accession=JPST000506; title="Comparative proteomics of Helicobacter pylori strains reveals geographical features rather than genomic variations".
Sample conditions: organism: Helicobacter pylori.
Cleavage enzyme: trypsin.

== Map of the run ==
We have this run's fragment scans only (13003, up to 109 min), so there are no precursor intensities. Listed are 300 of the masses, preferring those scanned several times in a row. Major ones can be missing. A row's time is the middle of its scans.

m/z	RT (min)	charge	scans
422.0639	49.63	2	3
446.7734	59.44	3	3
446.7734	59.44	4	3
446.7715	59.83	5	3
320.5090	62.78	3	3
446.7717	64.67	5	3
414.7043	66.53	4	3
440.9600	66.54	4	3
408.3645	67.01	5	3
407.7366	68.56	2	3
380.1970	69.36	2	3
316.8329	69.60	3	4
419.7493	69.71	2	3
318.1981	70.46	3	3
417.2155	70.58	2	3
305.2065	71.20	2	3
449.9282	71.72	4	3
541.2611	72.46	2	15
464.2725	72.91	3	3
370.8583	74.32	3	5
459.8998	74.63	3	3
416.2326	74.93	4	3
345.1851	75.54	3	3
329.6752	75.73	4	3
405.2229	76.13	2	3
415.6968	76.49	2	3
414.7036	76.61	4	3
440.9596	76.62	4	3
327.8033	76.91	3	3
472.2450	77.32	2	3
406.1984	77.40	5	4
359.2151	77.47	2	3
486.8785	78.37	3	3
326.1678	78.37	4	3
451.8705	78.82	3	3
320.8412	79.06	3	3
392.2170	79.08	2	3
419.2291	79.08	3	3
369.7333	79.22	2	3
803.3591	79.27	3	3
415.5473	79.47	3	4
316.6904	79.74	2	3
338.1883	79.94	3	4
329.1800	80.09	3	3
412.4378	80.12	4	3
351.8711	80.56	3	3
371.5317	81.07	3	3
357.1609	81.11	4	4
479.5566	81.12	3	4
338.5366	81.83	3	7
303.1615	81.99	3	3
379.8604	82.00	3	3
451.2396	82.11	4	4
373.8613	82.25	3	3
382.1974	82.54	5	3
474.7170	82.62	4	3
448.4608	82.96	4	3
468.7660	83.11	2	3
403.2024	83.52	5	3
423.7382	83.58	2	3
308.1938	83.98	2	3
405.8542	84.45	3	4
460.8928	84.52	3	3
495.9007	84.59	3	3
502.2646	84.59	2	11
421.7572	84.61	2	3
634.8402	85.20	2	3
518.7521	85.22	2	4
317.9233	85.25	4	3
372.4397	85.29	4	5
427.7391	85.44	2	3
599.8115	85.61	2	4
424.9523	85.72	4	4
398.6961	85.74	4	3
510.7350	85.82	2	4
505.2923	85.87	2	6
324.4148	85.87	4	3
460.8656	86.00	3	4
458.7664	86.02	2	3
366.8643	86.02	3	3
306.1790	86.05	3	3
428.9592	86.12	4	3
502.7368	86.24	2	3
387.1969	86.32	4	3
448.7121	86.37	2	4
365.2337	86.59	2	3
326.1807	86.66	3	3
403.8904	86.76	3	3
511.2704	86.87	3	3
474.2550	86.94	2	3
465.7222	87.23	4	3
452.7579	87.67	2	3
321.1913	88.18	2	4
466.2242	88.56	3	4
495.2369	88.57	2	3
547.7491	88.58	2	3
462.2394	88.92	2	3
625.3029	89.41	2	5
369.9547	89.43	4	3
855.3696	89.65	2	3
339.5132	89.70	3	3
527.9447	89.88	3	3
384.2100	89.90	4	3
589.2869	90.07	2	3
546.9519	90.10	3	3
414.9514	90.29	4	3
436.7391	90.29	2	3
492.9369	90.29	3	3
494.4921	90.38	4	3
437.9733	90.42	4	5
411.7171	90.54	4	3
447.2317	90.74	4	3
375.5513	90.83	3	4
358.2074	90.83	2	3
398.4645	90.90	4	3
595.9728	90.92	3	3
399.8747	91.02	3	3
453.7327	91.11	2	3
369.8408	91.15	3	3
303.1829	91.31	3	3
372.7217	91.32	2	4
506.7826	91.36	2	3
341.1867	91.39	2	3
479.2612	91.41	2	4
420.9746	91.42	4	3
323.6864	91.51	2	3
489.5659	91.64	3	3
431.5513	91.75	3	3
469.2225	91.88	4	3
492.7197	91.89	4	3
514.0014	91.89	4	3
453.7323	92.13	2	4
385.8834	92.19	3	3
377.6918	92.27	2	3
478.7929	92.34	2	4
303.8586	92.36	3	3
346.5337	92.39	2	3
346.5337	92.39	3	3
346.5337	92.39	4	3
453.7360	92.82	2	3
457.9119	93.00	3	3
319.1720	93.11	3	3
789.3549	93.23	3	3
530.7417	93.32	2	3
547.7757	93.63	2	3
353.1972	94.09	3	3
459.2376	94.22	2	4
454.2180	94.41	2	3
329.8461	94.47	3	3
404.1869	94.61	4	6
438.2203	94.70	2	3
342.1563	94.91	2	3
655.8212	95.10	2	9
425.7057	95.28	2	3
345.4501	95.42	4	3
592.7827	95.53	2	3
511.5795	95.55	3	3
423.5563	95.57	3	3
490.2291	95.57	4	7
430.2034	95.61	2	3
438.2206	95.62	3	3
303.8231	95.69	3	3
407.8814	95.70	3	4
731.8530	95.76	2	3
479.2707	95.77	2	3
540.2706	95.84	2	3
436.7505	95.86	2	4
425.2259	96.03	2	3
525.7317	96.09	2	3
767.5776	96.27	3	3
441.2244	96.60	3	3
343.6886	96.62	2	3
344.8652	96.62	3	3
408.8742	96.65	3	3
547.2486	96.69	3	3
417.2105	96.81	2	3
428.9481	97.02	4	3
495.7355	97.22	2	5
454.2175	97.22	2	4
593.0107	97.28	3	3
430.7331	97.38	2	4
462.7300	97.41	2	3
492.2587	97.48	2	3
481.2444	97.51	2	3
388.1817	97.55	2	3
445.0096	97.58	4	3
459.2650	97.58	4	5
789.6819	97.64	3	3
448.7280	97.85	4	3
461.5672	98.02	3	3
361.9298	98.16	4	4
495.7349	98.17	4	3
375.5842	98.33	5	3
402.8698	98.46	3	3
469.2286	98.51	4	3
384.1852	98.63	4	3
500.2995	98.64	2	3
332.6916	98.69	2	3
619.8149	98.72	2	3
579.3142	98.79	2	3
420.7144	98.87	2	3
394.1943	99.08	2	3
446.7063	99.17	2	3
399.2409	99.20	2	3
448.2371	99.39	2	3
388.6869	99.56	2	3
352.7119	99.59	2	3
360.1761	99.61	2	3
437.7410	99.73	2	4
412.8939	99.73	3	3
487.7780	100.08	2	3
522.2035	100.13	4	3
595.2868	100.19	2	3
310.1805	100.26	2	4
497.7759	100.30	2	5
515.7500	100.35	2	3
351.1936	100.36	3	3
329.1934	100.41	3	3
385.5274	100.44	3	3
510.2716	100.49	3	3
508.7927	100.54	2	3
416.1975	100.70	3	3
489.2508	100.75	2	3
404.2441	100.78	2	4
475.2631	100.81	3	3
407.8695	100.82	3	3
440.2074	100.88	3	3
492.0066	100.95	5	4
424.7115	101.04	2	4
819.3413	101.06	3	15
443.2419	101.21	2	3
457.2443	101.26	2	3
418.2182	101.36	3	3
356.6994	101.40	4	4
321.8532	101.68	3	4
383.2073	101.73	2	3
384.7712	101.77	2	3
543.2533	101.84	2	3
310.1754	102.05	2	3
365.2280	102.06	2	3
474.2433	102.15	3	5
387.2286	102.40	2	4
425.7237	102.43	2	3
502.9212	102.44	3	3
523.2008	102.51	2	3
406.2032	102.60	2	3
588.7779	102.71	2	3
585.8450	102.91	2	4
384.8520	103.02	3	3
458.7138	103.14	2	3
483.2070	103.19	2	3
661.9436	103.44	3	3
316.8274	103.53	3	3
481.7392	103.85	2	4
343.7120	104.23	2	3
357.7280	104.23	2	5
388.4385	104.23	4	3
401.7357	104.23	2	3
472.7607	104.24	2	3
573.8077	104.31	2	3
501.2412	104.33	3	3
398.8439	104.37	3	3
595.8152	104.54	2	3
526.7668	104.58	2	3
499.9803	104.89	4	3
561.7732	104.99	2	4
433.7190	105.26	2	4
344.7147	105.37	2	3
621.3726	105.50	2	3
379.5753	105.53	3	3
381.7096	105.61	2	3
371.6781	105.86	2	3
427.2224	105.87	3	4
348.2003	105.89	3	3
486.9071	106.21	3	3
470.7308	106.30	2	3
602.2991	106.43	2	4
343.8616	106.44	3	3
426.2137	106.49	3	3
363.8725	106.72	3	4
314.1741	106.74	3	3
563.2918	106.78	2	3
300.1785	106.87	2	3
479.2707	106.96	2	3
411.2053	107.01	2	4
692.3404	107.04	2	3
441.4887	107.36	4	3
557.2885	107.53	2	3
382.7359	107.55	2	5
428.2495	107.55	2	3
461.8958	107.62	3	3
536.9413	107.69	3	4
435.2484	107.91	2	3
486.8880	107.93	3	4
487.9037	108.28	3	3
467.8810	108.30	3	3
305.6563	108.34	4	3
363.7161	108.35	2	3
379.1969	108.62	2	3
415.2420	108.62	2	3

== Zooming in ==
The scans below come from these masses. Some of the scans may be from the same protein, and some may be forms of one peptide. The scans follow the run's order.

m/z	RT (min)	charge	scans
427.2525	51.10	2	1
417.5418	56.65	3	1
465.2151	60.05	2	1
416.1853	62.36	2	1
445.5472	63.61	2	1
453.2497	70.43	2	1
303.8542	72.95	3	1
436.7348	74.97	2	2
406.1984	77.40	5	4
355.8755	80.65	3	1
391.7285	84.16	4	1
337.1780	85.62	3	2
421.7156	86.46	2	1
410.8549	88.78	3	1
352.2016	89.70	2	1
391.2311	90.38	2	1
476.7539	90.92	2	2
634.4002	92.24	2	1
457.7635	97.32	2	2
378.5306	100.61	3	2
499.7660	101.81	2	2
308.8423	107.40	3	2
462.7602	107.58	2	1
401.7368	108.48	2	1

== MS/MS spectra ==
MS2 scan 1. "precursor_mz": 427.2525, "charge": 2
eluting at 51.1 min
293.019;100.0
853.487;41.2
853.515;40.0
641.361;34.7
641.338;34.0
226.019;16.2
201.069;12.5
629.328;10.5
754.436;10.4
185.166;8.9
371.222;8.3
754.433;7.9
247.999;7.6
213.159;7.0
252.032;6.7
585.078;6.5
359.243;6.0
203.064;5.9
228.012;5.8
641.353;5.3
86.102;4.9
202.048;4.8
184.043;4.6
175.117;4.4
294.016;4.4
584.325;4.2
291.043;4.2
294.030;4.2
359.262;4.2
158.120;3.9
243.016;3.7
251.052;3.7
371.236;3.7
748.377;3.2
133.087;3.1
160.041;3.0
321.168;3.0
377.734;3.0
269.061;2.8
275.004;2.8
Ion assignments: y1 +R (175.12), y5 (584.33), y6 +G (641.35), y7 +L (754.43), b2 +VL (213.16), a2 (185.17)
Top candidate: VLGGSHKR [90%]
Source protein: Large ribosomal subunit protein uL14 (rplN, P56039)

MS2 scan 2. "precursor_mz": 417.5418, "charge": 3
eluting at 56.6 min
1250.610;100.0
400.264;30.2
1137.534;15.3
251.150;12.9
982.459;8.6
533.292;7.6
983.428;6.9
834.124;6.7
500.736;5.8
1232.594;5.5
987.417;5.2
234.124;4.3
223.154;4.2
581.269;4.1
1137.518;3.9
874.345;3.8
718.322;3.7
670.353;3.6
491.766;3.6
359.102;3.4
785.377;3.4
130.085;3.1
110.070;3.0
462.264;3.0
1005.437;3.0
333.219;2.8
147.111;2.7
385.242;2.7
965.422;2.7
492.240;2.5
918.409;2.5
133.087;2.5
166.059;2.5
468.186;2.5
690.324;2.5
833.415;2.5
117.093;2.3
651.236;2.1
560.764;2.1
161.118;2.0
Ion assignments: y1 +K (147.11), y3 +SV (333.22), y4 +E (462.26), y5 +A (533.29), y6 +H (670.35), y7 +D (785.38), y9^2+ +QS (500.74), y10 +H (1137.53), b2 +LH (251.15), b5 +QSD (581.27), b6 +H (718.32), b8 +AE (918.41), b9 +S (1005.44), y1-NH3 (130.09), y9-H2O (982.46), y9-NH3 (983.43), y10-NH3^2+ (560.76), b9-H2O (987.42), a2 (223.15), precursor (1250.61), internal-HQSD (468.19), Imm-H (110.07)
Top candidate: LHQSDHAESVK [99%]
Source protein: a variant or close relative of Peptide methionine sulfoxide reductase MsrA/MsrB (msrAB, O25011)

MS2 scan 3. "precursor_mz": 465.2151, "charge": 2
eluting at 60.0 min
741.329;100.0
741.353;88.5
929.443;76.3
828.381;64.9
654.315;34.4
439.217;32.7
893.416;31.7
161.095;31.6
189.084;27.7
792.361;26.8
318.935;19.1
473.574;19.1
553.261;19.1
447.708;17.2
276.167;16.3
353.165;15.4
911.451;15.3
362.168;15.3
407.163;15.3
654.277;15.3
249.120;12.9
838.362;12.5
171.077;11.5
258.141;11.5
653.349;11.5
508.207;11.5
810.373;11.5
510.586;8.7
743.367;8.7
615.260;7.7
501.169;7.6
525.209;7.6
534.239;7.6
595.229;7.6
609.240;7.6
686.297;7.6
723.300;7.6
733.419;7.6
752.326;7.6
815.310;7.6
Ion assignments: y3 +YEK (439.22), y4 +N (553.26), y5 +T (654.32), y6 +S (741.35), y7 +S (828.38), b2 +TS (189.08), b6 (654.28), y2-H2O (258.14), y6-H2O^2+ (362.17), y7-H2O (810.37), b2-H2O (171.08), a2 (161.10), internal-TNYE (508.21)
Top candidate: TSSTNYEK [99%]
Source protein: Peptide methionine sulfoxide reductase MsrA/MsrB (msrAB, O25011)

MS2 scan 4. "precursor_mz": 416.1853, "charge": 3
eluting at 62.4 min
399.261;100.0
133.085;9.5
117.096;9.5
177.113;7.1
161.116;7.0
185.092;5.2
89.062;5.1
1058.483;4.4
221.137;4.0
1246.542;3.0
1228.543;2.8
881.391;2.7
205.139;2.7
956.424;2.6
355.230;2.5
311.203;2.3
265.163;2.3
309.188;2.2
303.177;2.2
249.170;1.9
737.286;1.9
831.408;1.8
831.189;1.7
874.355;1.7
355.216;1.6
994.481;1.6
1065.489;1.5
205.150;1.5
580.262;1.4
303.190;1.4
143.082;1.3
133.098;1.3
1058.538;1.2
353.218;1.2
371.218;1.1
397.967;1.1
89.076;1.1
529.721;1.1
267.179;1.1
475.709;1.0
Ion assignments: y2 +QR (303.18), y6 (737.29), y7 +H (874.36), y9 +AL (1058.48), y10^2+ +T (580.26), precursor (1246.54)
Top candidate: STALHGDM[Oxidation]DQR [90%]
Source protein: DEAD-box ATP-dependent RNA helicase RhpA (rhpA, O25029)

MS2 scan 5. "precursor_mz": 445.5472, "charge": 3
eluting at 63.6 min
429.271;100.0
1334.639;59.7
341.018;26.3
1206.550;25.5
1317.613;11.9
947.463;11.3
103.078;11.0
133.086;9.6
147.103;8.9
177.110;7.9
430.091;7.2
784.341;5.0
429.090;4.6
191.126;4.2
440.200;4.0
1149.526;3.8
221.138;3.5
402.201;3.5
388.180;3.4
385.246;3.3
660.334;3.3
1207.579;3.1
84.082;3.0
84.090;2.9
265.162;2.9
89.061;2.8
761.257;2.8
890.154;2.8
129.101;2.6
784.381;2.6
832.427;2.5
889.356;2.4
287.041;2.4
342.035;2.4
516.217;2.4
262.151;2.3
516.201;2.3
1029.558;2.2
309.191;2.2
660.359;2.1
Ion assignments: y2 +SR (262.15), y7 (832.43), y8 +D (947.46), y10 +SD (1149.53), y11 +G (1206.55), b4 (388.18), b8 (889.36), precursor (1334.64), Imm-K-NH3 (84.08)
Top candidate: KGSDDRDDAISR [90%]
Source protein: ATP synthase epsilon chain (atpC, Q9ZK82)

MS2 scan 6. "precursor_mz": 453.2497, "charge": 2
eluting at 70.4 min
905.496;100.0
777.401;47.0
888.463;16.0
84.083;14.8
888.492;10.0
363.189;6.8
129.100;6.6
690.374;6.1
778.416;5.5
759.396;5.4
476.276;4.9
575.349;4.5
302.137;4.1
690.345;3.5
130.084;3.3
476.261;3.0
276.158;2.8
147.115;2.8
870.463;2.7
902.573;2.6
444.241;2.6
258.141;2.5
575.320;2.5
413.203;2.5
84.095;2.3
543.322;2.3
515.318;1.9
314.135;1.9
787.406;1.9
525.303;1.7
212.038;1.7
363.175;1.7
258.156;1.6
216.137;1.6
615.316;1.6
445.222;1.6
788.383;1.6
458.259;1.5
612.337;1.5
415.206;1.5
Ion assignments: y1 +K (147.12), y2 +E (276.16), y3 +S (363.19), y4 +L (476.28), y5 +V (575.35), y6 +D (690.37), y7 +S (777.40), b2 +KS (216.14), b5 +DVL (543.32), b7 +SE (759.40), y4-H2O (458.26), b3-NH3 (314.14), b4-NH3 (413.20), b5-H2O (525.30), b6-H2O (612.34), internal-SDV (302.14)
Top candidate: KSDVLSEK [99%]
Source protein: Biopolymer transport protein ExbB (exbB, O25897)

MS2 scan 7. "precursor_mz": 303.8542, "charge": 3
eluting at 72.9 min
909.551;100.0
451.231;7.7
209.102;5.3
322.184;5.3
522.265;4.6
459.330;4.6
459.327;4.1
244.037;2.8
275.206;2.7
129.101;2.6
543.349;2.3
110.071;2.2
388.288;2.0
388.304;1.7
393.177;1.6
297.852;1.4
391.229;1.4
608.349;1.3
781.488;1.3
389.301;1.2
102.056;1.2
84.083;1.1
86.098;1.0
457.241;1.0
Ion assignments: y2 +KK (275.21), y3 +L (388.29), y4 +A (459.33), b2 +HA (209.10), b3 +L (322.18), b4 +E (451.23), b5 +A (522.27), y1-H2O (129.10), precursor-H2O^3+ (297.85), precursor (909.55), Imm-L/I (86.10), Imm-H (110.07)
Top candidate: HALEALKK [99%]
Source protein: SUBUNIT OF 2-OXOGLUTARATE OXIDOREDUCTASE (oorC, Q9ZLN9)

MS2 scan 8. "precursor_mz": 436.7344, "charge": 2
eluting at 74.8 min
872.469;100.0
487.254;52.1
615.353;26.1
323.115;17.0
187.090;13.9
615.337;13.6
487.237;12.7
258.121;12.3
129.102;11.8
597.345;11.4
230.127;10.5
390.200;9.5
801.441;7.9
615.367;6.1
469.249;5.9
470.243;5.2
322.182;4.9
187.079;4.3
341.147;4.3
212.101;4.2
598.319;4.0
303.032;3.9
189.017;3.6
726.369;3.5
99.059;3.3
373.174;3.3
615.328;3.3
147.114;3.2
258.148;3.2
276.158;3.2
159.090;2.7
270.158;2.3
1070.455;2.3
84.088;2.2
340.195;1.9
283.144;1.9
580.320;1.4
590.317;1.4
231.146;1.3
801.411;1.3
Ion assignments: y1 +K (147.11), y2 +E (276.16), y3 +N (390.20), y4 +P (487.25), y5 +K (615.35), y6 +W (801.41), b2 +AW (258.12), b6 (726.37), y1-H2O (129.10), y2-H2O (258.15), y3-NH3 (373.17), y4-H2O (469.25), y5-H2O (597.35), y5-NH3 (598.32), a2 (230.13), precursor (872.47), internal-PNE (341.15), Imm-W (159.09)
Top candidate: AWKPNEK [99%]
Source protein: Endopeptidase IV (BB406_07345, A0AAE5U800)

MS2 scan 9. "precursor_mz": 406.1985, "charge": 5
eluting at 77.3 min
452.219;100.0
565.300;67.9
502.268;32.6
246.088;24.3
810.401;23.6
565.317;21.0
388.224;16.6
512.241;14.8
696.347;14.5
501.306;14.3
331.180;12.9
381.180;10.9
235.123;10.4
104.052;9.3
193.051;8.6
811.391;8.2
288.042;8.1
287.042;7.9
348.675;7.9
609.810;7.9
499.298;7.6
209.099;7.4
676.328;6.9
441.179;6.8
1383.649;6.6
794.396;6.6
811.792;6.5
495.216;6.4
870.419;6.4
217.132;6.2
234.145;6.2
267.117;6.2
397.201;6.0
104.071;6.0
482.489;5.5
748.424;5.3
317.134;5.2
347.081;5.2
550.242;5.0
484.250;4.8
Ion assignments: y4 (502.27), y6 +SS (676.33), y7 +H[Carbamidomethyl] (870.42), y4-H2O (484.25)
Top candidate: TAHQSSPTPHIH[Carbamidomethyl]SSPTER [20%]; or [Carbamidomethyl]-TAHQSSPTPHIHSSPTER [10%]; or none of these [70%]
The fragments leave the site open.
Source protein: Cell division protein FtsA (ftsA, A0AAE7TR08), if the peptide is right

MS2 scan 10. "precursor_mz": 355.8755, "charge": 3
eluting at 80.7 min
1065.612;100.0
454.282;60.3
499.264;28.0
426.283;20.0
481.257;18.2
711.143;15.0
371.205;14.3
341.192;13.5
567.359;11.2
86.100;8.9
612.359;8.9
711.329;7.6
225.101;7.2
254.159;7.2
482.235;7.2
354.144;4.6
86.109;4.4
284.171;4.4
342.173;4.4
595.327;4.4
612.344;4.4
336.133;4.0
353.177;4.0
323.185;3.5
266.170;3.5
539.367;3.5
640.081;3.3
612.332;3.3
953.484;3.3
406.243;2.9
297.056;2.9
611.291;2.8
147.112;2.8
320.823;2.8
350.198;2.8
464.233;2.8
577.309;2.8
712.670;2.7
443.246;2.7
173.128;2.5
Ion assignments: y1 +K (147.11), y2 +H (284.17), y3 +S (371.21), y4 +Q (499.26), y5 +I (612.34), b2 +RP (254.16), b3 +S (341.19), b5 +LI (567.36), y4-NH3 (482.24), b3-H2O (323.19), a5 (539.37), precursor-NH3^3+ (350.20), precursor (1065.61)
Top candidate: RPSLIQSHK [50%]; or RPSLLQSHK [50%]
Mass alone cannot separate the I and L versions.
Source protein: Putative membrane protein insertion efficiency factor (HP_1449, O25988) (or a close relative)

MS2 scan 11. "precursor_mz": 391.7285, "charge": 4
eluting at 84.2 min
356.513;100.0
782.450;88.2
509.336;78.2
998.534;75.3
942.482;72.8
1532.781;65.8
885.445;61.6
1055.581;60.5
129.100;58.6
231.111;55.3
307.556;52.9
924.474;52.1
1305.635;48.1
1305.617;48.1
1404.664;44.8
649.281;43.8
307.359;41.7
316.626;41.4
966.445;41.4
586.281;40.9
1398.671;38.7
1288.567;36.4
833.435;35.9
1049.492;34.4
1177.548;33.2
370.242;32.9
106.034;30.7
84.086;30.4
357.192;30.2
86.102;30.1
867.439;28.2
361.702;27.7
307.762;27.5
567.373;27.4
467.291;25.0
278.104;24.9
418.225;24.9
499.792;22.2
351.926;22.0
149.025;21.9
Ion assignments: -
Top candidate: no confident match

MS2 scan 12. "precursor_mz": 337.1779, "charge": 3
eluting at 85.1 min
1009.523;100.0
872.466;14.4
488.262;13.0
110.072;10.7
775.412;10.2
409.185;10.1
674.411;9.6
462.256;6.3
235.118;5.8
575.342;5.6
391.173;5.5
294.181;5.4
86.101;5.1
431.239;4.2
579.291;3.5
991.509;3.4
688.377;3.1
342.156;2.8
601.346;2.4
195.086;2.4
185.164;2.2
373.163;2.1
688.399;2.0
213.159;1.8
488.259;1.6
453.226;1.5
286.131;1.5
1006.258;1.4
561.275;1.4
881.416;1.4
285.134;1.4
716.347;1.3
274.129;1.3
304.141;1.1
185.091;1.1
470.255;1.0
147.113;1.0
Ion assignments: y1 +K (147.11), y2 +F (294.18), y3 +H (431.24), y4 +G (488.26), y5 +L (601.35), y6 +S (688.38), y7 +S (775.41), y8 +P (872.47), b2 +HP (235.12), b4 +SS (409.19), b6 +LG (579.29), b7 +H (716.35), y4-H2O (470.26), b3-H2O (304.14), b4-H2O (391.17), b6-H2O (561.28), precursor (1009.52), internal-GHF (342.16), Imm-H (110.07)
Top candidate: HPSSLGHFK [99%]
Source protein: ADP-glyceromanno-heptose 6-epimerase (rfaD, A0AB74KK27)

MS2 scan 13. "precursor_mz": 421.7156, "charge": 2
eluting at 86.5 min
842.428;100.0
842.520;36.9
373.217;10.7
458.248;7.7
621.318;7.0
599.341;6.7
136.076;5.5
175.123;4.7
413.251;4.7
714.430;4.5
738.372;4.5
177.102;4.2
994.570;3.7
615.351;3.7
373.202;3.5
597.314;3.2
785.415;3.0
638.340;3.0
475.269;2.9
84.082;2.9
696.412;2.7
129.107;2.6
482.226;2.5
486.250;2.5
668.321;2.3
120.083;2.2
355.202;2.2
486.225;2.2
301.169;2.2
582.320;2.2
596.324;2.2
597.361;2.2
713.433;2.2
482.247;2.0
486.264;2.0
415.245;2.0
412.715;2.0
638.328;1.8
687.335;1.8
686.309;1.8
Ion assignments: y4 (475.27), y5 +Y (638.34), y6 +F (785.42), b6 (668.32), y4-NH3 (458.25), y5-NH3 (621.32), a2 (177.10), precursor-H2O^2+ (412.72), precursor (842.43), Imm-F (120.08), Imm-Y (136.08)
Top candidate: GFYSGRR [85%]; or none of these [15%]
Source protein: Large ribosomal subunit protein bL20 (rplT, A0A0L0Q7E5)

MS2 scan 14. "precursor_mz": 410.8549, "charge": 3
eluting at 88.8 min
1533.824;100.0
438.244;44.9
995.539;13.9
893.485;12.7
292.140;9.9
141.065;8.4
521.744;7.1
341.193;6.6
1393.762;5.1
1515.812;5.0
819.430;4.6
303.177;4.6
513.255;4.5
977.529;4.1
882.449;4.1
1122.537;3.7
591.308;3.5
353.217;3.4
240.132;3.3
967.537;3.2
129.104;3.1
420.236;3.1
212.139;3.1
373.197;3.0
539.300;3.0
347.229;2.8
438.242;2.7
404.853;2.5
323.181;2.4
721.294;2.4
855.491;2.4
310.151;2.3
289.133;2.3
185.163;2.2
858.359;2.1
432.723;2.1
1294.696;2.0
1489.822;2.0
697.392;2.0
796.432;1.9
Against scan 4, this peptide measures about 15.99 Da lighter. The peaks in common include scan 4's y2. Shifted by that mass: that scan's y6 to 721.29, y7 to 858.36.
Ion assignments: y2 +QR (303.18), y6 (721.29), y7 +H (858.36), y9^2+ +AL (521.74), precursor-H2O^3+ (404.85)
Top candidate: STALHGDMDQR [90%]
Source protein: DEAD-box ATP-dependent RNA helicase RhpA (rhpA, O25029)

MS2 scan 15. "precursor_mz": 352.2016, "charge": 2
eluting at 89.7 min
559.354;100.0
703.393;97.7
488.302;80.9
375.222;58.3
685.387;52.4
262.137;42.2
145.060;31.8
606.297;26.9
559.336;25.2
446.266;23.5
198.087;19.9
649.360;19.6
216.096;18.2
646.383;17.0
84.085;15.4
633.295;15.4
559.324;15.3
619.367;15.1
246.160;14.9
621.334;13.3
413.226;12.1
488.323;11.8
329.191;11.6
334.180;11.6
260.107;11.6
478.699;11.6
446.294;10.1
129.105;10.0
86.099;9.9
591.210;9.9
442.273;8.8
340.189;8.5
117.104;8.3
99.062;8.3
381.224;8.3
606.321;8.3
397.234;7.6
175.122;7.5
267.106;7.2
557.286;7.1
Ion assignments: y2 +DK (262.14), y3 +I (375.22), y4 +L (488.30), y5 +A (559.35), y6 +S (646.38), b2 +GS (145.06), b3 +A (216.10), b5 +LI (442.27), b6 +D (557.29), b3-H2O (198.09), precursor (703.39), Imm-L/I (86.10)
Top candidate: GSALIDK [99%]
Source protein: MCE family protein (F7218_03135, A0A7K1P076)

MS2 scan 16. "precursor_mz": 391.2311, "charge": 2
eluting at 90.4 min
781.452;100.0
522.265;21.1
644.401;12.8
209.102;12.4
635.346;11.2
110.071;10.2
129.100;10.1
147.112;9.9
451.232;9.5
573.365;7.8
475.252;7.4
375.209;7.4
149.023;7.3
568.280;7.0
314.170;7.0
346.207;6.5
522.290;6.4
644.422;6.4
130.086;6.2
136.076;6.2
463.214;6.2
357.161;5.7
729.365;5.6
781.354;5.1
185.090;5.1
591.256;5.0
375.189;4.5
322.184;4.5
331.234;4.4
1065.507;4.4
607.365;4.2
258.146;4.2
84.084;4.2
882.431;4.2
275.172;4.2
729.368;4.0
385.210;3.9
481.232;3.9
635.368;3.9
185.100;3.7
Relative to scan 7, the neutral mass is about 128.09 Da lighter. The peaks in common include that scan's b2, b3, b4 and b5. Moved by the same mass: scan 7's y2 to 147.11 (y1 here), y4 to 331.23 (y3 here).
Ion assignments: y1 +K (147.11), y3 +AL (331.23), y5 +LE (573.37), y6 +A (644.40), b2 +HA (209.10), b3 +L (322.18), b4 +E (451.23), b5 +A (522.27), b6 +L (635.35), y1-NH3 (130.09), precursor (781.45), internal-ALE (314.17), Imm-H (110.07)
Top candidate: HALEALK [99%]
Source protein: SUBUNIT OF 2-OXOGLUTARATE OXIDOREDUCTASE (oorC, Q9ZLN9)

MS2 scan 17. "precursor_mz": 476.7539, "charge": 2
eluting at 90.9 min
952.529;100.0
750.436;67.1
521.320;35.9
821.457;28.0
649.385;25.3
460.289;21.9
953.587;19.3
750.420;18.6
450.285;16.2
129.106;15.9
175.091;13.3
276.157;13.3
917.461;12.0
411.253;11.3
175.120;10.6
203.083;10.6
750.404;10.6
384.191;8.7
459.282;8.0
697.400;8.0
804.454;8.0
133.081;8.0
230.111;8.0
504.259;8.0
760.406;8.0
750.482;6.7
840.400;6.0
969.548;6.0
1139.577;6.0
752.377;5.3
Ion assignments: y1 +R (175.12), y3 +FK (450.29), y4 +A (521.32), y5 +Q (649.39), y6 +T (750.42), y7 +A (821.46), b2 +MA (203.08), a2 (175.09)
Top candidate: MATQAFKR [99%]
Source protein: Beta-lactamase (HG562_00750, A0AAE7P5W5)

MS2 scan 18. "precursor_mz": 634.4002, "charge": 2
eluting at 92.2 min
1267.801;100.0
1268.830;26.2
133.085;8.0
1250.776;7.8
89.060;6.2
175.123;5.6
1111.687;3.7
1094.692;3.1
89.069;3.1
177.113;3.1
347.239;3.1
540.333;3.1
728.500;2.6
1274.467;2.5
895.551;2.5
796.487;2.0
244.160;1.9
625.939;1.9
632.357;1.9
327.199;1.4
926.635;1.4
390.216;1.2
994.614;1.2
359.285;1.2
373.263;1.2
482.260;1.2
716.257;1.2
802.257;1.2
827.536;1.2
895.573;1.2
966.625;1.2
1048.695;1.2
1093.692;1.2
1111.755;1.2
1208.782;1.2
Ion assignments: y1 +R (175.12), y3 +VV (373.26), y7 (827.54), y8 +V (926.64), y10 +GQ (1111.69), b5 (540.33), b7 +K[Carbamidomethyl]A (796.49), b8 +V (895.55), b9 +V (994.61), b10 +V (1093.69), y10-NH3 (1094.69), a9 (966.63), precursor (1267.80)
Top candidate: RGQVVK[Carbamidomethyl]AVVVR [40%]; or none of these [60%]
Source protein: Large ribosomal subunit protein uL14 (rplN, P56039), if the peptide is right

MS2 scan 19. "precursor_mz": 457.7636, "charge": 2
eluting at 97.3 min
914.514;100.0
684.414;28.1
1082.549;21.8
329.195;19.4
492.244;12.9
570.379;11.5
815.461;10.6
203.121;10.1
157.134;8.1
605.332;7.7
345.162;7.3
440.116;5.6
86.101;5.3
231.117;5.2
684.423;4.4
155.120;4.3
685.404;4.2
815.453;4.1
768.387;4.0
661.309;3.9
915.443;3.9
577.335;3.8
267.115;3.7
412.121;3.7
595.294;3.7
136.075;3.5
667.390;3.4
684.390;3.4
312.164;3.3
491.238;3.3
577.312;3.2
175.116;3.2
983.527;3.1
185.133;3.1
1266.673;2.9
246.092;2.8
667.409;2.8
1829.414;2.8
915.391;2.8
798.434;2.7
Ion assignments: y1 +R (175.12), y3 +PG (329.20), y5 +IK (570.38), y6 +N (684.41), y7 +M (815.45), b2 +VM (231.12), b3 +N (345.16), y3-NH3 (312.16), y6-NH3 (667.39), y7-NH3 (798.43), a2 (203.12)
Top candidate: VMNIKPGR [99%]
Source protein: Large ribosomal subunit protein uL16 (rplP, P56041)

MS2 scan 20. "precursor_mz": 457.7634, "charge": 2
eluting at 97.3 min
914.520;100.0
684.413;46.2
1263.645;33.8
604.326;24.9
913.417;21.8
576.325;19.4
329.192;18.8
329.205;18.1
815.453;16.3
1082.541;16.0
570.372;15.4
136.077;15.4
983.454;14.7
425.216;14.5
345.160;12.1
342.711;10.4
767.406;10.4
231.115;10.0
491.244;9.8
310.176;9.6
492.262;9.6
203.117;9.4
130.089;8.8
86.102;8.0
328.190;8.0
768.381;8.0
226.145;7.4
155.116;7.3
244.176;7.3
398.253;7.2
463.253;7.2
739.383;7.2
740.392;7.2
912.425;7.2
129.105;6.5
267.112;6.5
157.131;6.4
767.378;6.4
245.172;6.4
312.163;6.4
The same precursor as scan 19 and at about the same time. Shared peaks include scan 19's b2, b3, y3, y5, y6 and y7.
Ion assignments: y3 +PGR (329.19), y5 +IK (570.37), y6 +N (684.41), y6^2+ (342.71), y7 +M (815.45), b2 +VM (231.12), b3 +N (345.16), y3-NH3 (312.16), a2 (203.12), precursor (914.52)
Top candidate: VMNIKPGR [95%]
Source protein: Large ribosomal subunit protein uL16 (rplP, P56041)

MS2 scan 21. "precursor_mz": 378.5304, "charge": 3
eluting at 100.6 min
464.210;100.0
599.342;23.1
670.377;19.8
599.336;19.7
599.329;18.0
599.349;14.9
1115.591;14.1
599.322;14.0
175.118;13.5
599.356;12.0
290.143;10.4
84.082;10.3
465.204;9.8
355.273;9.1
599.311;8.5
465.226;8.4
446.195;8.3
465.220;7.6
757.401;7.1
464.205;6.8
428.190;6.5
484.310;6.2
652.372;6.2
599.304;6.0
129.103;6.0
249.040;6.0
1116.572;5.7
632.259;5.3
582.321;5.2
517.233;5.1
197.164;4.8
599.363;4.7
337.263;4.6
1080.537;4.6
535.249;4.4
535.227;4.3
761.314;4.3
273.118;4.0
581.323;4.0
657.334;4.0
Ion assignments: y1 +R (175.12), y2 +D (290.14), y4 +SS (464.21), y5 +A (535.25), b3 +KLL (355.27), b4 +E (484.31), b5 +D (599.34), b6 +A (670.38), b7 +S (757.40), y2-NH3 (273.12), y4-H2O (446.20), y5-H2O (517.23), y6-H2O (632.26), y7-H2O (761.31), b3-H2O (337.26), b5-H2O (581.32), b5-NH3 (582.32), b6-H2O (652.37)
Top candidate: KLLEDASSDR [99%]
Source protein: ATP synthase epsilon chain (atpC, Q9ZK82)

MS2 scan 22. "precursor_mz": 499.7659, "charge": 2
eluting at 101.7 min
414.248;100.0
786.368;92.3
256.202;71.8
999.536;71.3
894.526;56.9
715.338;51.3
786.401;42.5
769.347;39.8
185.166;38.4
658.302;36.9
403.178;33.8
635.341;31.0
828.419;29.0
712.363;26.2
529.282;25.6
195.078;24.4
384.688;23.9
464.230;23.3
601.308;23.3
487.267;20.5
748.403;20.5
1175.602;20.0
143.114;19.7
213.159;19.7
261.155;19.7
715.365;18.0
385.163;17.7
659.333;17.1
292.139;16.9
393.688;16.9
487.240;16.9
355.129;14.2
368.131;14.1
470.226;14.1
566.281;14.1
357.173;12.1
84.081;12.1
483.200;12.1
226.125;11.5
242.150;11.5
Ion assignments: y4 (414.25), y5 +D (529.28), y6 +E (658.30), y7 +Q (786.37), y7^2+ (393.69), b2 +VL (213.16), y7-NH3 (769.35), y7-H2O^2+ (384.69), a2 (185.17)
Top candidate: VLQEDPAAR [98%]
Source protein: Serine acetyltransferase (cysE, P71405)

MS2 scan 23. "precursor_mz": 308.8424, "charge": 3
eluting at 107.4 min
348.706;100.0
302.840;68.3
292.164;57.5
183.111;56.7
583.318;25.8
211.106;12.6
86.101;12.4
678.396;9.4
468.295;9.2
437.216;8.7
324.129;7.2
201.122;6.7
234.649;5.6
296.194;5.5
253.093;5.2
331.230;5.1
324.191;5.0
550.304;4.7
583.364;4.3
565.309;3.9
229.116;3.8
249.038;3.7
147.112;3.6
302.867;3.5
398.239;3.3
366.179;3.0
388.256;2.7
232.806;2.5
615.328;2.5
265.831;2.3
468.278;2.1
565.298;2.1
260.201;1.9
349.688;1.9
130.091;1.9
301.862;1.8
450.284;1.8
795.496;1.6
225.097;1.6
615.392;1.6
Ion assignments: y1 +K (147.11), y2 +L (260.20), y3 +A (331.23), y4 +H (468.30), y4^2+ (234.65), y5 +D (583.32), y5^2+ (292.16), y6^2+ +I (348.71), y6^3+ (232.81), y7^2+ +V (398.24), b2 +EV (229.12), y4-H2O (450.28), y5-H2O (565.31), y6-H2O (678.40), b2-H2O (211.11), b3-H2O (324.19), a2 (201.12), precursor-H2O^3+ (302.84), internal-DH-CO (225.10), internal-DH (253.09), internal-DHA (324.13), internal-IDH (366.18), internal-IDHA (437.22)
Top candidate: EVIDHALK [99%]
Source protein: Peptide methionine sulfoxide reductase MsrA/MsrB (msrAB, O25011)

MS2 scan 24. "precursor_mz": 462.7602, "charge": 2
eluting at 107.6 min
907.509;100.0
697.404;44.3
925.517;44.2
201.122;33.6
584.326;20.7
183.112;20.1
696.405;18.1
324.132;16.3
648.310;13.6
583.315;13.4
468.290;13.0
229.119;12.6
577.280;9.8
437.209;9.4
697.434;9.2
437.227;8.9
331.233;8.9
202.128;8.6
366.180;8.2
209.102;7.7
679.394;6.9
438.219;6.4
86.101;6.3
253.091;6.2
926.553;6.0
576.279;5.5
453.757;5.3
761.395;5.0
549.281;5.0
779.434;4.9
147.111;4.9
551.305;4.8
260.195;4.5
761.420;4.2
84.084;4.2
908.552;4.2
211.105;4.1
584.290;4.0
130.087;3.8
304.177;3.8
The same neutral mass as scan 23, at another charge and at about the same time. The peaks in common include scan 23's b2, y1, y2, y3, y4 and y5.
Ion assignments: y1 +K (147.11), y2 +L (260.20), y3 +A (331.23), y4 +H (468.29), y5 +D (583.32), y6 +I (696.41), b2 +EV (229.12), y1-NH3 (130.09), b2-H2O (211.11), b5-H2O (576.28), a2 (201.12), precursor-H2O^2+ (453.76), internal-IDHA (437.21), a2 iso1 (202.13)
Top candidate: EVIDHALK [99%]
Source protein: Peptide methionine sulfoxide reductase MsrA/MsrB (msrAB, O25011)

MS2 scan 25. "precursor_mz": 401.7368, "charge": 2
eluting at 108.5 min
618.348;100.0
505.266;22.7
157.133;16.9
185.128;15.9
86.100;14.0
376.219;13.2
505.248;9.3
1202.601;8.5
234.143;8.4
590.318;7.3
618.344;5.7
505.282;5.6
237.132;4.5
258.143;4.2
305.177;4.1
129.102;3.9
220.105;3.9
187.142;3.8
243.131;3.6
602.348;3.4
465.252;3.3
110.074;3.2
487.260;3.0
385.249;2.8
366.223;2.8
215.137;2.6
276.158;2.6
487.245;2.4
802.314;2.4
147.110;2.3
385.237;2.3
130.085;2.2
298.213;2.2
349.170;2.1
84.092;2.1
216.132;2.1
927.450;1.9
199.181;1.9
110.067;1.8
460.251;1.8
Ion assignments: y1 +K (147.11), y2 +S (234.14), y3 +A (305.18), y4 +A (376.22), y5 +E (505.27), y6 +I (618.34), y7^2+ +L (366.22), b2 +AL (185.13), b3 +I (298.21), y1-H2O (129.10), y1-NH3 (130.09), y2-H2O (216.13), y5-H2O (487.25), a2 (157.13)
Top candidate: ALIEAASK [99%]
Source protein: Polyphosphate kinase (ppk, O25654)

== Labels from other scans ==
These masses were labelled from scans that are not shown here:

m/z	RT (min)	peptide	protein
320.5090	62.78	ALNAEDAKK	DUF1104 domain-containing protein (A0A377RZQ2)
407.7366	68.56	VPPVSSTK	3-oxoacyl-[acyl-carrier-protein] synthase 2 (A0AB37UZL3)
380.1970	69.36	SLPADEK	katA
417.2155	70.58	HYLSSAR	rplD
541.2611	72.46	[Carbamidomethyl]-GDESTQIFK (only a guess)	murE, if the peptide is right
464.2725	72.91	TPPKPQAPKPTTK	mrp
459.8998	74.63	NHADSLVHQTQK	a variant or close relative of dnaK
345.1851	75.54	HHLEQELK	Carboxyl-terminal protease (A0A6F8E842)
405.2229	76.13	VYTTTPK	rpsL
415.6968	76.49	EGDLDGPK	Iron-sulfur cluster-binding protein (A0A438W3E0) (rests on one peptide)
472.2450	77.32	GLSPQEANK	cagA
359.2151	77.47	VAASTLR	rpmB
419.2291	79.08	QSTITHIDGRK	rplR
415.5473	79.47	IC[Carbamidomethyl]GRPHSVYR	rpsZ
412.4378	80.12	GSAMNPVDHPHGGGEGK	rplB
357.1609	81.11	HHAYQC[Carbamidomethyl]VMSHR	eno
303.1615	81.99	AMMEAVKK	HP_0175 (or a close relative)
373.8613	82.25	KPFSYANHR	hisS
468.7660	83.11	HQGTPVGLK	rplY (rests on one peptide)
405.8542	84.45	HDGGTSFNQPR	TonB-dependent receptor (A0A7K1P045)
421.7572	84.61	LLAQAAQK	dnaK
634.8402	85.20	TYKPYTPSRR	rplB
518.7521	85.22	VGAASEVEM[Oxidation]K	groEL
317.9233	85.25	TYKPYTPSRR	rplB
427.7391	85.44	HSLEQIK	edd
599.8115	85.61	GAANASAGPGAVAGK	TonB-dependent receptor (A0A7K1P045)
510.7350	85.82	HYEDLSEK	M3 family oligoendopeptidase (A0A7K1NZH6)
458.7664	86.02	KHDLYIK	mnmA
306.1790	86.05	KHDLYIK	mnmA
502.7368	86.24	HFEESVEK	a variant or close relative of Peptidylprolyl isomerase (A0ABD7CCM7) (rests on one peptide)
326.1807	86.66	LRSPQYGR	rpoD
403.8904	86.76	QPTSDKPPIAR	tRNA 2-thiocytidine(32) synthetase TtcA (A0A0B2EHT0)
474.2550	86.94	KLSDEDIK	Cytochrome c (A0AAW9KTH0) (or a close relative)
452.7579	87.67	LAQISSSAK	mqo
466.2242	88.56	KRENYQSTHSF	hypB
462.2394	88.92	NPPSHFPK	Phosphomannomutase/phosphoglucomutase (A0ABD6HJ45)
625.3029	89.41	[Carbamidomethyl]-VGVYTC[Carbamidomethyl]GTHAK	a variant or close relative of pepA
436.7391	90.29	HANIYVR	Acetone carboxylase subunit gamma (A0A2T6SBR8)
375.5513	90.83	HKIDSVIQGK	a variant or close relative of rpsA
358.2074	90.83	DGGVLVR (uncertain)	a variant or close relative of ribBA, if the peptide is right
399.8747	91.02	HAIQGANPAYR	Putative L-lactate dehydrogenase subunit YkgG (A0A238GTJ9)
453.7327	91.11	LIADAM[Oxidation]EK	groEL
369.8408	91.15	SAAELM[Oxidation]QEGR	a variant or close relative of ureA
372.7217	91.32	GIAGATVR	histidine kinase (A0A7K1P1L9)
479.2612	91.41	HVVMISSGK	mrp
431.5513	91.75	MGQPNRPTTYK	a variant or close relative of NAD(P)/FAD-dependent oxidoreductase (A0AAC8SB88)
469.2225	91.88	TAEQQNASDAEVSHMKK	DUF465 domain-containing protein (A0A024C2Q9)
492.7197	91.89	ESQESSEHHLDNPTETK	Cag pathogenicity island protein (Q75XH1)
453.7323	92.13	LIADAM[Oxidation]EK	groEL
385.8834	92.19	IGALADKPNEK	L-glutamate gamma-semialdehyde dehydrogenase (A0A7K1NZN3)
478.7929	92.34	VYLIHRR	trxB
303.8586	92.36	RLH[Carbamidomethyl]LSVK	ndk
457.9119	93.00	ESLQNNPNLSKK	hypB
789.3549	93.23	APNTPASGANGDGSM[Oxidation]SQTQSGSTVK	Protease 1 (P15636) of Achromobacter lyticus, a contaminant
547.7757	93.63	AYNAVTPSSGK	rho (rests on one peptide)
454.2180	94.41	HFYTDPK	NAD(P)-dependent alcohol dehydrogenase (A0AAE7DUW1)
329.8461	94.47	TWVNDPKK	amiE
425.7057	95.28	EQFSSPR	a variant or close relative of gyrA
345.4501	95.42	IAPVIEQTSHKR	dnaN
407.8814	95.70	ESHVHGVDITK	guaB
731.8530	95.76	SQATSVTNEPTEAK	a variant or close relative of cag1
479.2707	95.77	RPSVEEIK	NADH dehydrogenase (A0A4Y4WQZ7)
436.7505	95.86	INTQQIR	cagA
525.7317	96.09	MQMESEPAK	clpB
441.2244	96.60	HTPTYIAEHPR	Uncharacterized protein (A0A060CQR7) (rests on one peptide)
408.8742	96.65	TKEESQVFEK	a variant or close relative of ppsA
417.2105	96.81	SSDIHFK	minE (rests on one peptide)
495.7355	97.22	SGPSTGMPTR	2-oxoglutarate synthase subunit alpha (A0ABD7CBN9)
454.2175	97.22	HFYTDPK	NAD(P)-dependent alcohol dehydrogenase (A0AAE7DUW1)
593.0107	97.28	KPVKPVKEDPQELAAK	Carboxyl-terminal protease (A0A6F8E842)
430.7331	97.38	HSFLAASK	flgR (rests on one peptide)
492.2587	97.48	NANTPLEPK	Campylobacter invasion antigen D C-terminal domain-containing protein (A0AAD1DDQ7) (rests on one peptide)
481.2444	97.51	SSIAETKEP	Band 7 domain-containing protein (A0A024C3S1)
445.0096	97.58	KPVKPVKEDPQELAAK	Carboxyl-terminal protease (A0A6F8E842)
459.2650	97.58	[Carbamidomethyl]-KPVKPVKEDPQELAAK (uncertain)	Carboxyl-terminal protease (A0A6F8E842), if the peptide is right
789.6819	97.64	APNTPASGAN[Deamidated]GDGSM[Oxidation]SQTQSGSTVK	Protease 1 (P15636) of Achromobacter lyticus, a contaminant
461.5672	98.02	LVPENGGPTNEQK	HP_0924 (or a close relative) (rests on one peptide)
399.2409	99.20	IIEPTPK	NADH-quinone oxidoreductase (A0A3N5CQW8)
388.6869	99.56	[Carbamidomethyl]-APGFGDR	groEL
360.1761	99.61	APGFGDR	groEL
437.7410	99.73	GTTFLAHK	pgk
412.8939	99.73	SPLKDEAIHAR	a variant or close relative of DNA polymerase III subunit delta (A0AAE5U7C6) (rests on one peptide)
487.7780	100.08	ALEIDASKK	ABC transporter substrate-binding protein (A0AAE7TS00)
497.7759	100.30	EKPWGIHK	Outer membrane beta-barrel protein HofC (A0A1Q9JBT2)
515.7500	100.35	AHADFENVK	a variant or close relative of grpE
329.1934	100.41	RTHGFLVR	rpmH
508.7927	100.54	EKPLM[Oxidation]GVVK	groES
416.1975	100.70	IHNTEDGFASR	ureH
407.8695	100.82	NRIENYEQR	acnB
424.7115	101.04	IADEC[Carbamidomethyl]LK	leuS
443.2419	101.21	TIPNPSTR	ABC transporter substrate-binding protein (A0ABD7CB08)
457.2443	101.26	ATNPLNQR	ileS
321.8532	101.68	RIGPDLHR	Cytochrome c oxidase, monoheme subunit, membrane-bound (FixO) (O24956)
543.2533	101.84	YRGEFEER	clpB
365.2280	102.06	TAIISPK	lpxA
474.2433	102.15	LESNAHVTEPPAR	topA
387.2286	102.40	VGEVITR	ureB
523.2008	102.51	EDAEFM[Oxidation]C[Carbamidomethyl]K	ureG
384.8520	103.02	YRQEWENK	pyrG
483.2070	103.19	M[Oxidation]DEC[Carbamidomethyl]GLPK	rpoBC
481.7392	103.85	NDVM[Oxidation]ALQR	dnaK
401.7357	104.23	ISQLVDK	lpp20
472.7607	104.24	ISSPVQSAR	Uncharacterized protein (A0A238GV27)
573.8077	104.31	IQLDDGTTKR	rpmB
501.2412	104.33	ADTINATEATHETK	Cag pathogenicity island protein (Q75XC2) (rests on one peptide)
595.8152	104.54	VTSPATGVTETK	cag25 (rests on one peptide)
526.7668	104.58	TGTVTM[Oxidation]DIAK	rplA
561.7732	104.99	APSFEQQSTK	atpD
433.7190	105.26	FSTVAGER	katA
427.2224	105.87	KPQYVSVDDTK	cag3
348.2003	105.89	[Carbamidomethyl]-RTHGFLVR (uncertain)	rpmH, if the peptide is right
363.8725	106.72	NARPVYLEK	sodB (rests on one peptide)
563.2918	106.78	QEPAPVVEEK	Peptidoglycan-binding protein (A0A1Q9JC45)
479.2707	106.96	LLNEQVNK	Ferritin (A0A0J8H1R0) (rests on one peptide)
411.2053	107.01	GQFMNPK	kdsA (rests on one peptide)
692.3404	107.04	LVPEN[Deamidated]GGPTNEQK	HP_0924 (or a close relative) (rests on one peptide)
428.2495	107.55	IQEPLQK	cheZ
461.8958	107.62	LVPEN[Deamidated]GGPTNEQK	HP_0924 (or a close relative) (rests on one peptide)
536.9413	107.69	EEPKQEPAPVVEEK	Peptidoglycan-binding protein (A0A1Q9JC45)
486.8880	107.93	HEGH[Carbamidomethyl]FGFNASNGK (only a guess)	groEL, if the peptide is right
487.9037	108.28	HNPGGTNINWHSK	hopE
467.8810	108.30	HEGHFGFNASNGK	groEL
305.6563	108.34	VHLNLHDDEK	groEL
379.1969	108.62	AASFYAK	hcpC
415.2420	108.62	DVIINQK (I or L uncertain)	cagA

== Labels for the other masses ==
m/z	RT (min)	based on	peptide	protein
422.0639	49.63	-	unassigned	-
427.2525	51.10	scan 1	VLGGSHKR	rplN
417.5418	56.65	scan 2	LHQSDHAESVK	a variant or close relative of msrAB
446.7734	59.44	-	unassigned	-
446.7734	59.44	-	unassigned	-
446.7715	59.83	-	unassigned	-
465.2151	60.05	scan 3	TSSTNYEK	msrAB
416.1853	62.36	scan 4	STALHGDM[Oxidation]DQR	rhpA
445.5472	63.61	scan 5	KGSDDRDDAISR	atpC
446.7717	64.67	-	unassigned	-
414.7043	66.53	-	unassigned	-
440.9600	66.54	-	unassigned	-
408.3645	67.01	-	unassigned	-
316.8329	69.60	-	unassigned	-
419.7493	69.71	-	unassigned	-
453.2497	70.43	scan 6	KSDVLSEK	exbB
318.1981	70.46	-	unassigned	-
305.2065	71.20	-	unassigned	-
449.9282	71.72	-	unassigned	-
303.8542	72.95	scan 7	HALEALKK	oorC
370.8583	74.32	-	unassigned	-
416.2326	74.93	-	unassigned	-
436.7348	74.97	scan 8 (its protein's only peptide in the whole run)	AWKPNEK	Endopeptidase IV (A0AAE5U800) (rests on one peptide)
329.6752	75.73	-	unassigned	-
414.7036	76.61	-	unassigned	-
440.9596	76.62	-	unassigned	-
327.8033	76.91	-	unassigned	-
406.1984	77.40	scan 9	TAHQSSPTPHIH[Carbamidomethyl]SSPTER (only a guess)	ftsA, if the peptide is right
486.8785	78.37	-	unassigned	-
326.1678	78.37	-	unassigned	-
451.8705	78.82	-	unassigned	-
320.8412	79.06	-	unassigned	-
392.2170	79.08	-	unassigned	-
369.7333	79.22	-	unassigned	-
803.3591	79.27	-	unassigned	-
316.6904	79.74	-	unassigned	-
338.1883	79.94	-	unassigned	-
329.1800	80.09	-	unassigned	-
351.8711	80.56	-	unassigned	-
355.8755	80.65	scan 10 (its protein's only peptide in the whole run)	RPSLIQSHK (I or L uncertain)	HP_1449 (or a close relative) (rests on one peptide)
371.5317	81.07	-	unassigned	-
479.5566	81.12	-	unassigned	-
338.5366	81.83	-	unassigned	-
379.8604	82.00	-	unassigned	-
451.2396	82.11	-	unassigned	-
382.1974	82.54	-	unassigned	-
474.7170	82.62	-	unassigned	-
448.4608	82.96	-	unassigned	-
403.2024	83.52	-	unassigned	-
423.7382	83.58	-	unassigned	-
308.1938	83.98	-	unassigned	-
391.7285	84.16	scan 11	unassigned	-
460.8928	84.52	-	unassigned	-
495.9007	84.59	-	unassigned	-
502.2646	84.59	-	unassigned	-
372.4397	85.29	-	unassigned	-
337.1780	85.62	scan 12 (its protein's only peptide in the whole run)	HPSSLGHFK	rfaD (rests on one peptide)
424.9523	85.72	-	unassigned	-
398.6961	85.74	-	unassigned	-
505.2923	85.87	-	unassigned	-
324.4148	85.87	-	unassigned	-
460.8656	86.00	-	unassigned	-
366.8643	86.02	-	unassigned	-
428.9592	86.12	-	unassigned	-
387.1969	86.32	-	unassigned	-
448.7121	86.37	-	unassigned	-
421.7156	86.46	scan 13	GFYSGRR	rplT
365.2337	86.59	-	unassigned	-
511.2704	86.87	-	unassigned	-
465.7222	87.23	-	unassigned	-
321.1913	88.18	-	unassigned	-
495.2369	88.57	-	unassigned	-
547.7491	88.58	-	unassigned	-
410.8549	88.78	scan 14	STALHGDMDQR	rhpA
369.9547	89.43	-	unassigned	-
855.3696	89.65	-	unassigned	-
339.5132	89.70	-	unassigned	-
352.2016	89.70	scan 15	GSALIDK	MCE family protein (A0A7K1P076)
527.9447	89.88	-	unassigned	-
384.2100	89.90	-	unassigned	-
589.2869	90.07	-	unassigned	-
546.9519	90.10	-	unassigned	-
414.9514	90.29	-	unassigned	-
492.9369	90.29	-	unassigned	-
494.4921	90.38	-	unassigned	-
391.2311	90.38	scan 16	HALEALK	oorC
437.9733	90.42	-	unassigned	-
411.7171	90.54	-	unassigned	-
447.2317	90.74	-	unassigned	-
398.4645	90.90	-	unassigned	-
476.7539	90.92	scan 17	MATQAFKR	Beta-lactamase (A0AAE7P5W5)
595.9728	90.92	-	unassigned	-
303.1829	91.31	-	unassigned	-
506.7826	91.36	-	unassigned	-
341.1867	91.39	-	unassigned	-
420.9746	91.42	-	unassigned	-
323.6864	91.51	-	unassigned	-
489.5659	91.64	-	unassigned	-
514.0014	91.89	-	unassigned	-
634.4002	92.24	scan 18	RGQVVK[Carbamidomethyl]AVVVR (only a guess)	rplN, if the peptide is right
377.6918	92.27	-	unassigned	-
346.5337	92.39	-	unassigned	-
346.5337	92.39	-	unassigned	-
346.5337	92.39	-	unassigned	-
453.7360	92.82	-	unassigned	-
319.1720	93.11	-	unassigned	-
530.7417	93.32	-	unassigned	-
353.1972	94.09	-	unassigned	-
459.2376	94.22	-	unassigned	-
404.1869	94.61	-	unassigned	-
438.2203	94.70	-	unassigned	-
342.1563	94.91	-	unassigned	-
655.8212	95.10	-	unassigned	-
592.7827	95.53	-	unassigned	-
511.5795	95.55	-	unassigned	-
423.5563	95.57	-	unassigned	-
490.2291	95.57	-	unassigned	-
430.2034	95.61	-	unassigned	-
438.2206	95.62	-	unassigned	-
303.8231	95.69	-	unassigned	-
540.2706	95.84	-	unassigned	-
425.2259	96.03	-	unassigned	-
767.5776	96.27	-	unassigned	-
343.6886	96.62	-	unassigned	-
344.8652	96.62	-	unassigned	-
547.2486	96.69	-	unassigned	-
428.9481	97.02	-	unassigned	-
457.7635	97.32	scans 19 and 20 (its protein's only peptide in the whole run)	VMNIKPGR	rplP (rests on one peptide)
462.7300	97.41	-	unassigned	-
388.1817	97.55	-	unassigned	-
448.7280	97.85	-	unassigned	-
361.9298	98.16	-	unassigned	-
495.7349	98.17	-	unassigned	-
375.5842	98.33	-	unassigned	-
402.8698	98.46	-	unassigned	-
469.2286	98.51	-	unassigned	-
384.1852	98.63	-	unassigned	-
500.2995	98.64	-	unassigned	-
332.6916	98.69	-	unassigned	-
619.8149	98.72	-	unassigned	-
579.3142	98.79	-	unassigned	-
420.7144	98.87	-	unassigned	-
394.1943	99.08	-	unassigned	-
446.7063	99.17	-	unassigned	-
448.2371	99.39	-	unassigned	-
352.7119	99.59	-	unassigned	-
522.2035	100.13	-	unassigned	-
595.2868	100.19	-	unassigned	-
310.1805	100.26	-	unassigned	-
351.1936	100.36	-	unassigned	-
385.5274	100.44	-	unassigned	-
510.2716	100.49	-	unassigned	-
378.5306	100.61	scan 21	KLLEDASSDR	atpC
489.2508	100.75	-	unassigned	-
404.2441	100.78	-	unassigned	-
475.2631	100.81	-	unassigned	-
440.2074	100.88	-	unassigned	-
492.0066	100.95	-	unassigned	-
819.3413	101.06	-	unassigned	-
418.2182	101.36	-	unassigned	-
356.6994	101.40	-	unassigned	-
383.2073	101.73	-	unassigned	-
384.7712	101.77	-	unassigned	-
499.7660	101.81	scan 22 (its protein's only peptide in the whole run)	VLQEDPAAR	cysE (rests on one peptide)
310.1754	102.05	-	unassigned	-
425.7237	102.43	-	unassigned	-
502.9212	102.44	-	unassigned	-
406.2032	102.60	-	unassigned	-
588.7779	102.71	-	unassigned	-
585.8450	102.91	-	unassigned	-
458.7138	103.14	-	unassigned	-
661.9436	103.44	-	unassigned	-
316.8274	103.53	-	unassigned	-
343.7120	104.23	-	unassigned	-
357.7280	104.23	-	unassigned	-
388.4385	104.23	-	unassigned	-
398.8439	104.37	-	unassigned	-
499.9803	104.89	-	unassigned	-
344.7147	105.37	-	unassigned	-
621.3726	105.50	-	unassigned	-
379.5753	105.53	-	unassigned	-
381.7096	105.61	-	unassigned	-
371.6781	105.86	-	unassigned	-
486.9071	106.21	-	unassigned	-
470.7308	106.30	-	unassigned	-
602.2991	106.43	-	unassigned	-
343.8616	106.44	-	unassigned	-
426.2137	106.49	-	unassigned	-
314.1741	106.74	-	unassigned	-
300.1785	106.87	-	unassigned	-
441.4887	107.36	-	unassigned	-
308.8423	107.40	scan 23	EVIDHALK	msrAB
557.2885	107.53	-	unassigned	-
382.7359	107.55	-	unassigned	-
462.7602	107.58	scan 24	EVIDHALK	msrAB
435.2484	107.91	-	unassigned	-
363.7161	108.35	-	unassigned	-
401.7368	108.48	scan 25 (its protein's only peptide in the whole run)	ALIEAASK	ppk (rests on one peptide)

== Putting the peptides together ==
- Scans 2, 3, 23 and 24: 3 peptides of Peptide methionine sulfoxide reductase MsrA/MsrB (msrAB, O25011) or of its close relatives.
- Scans 5 and 21: 2 peptides of ATP synthase epsilon chain (atpC, Q9ZK82). These scans cover residues 87-98 and 101-110 of its 123 residues.
- Scans 7 and 16: 2 peptides of SUBUNIT OF 2-OXOGLUTARATE OXIDOREDUCTASE (oorC, Q9ZLN9). These scans cover residues 177-184 of its 184 residues.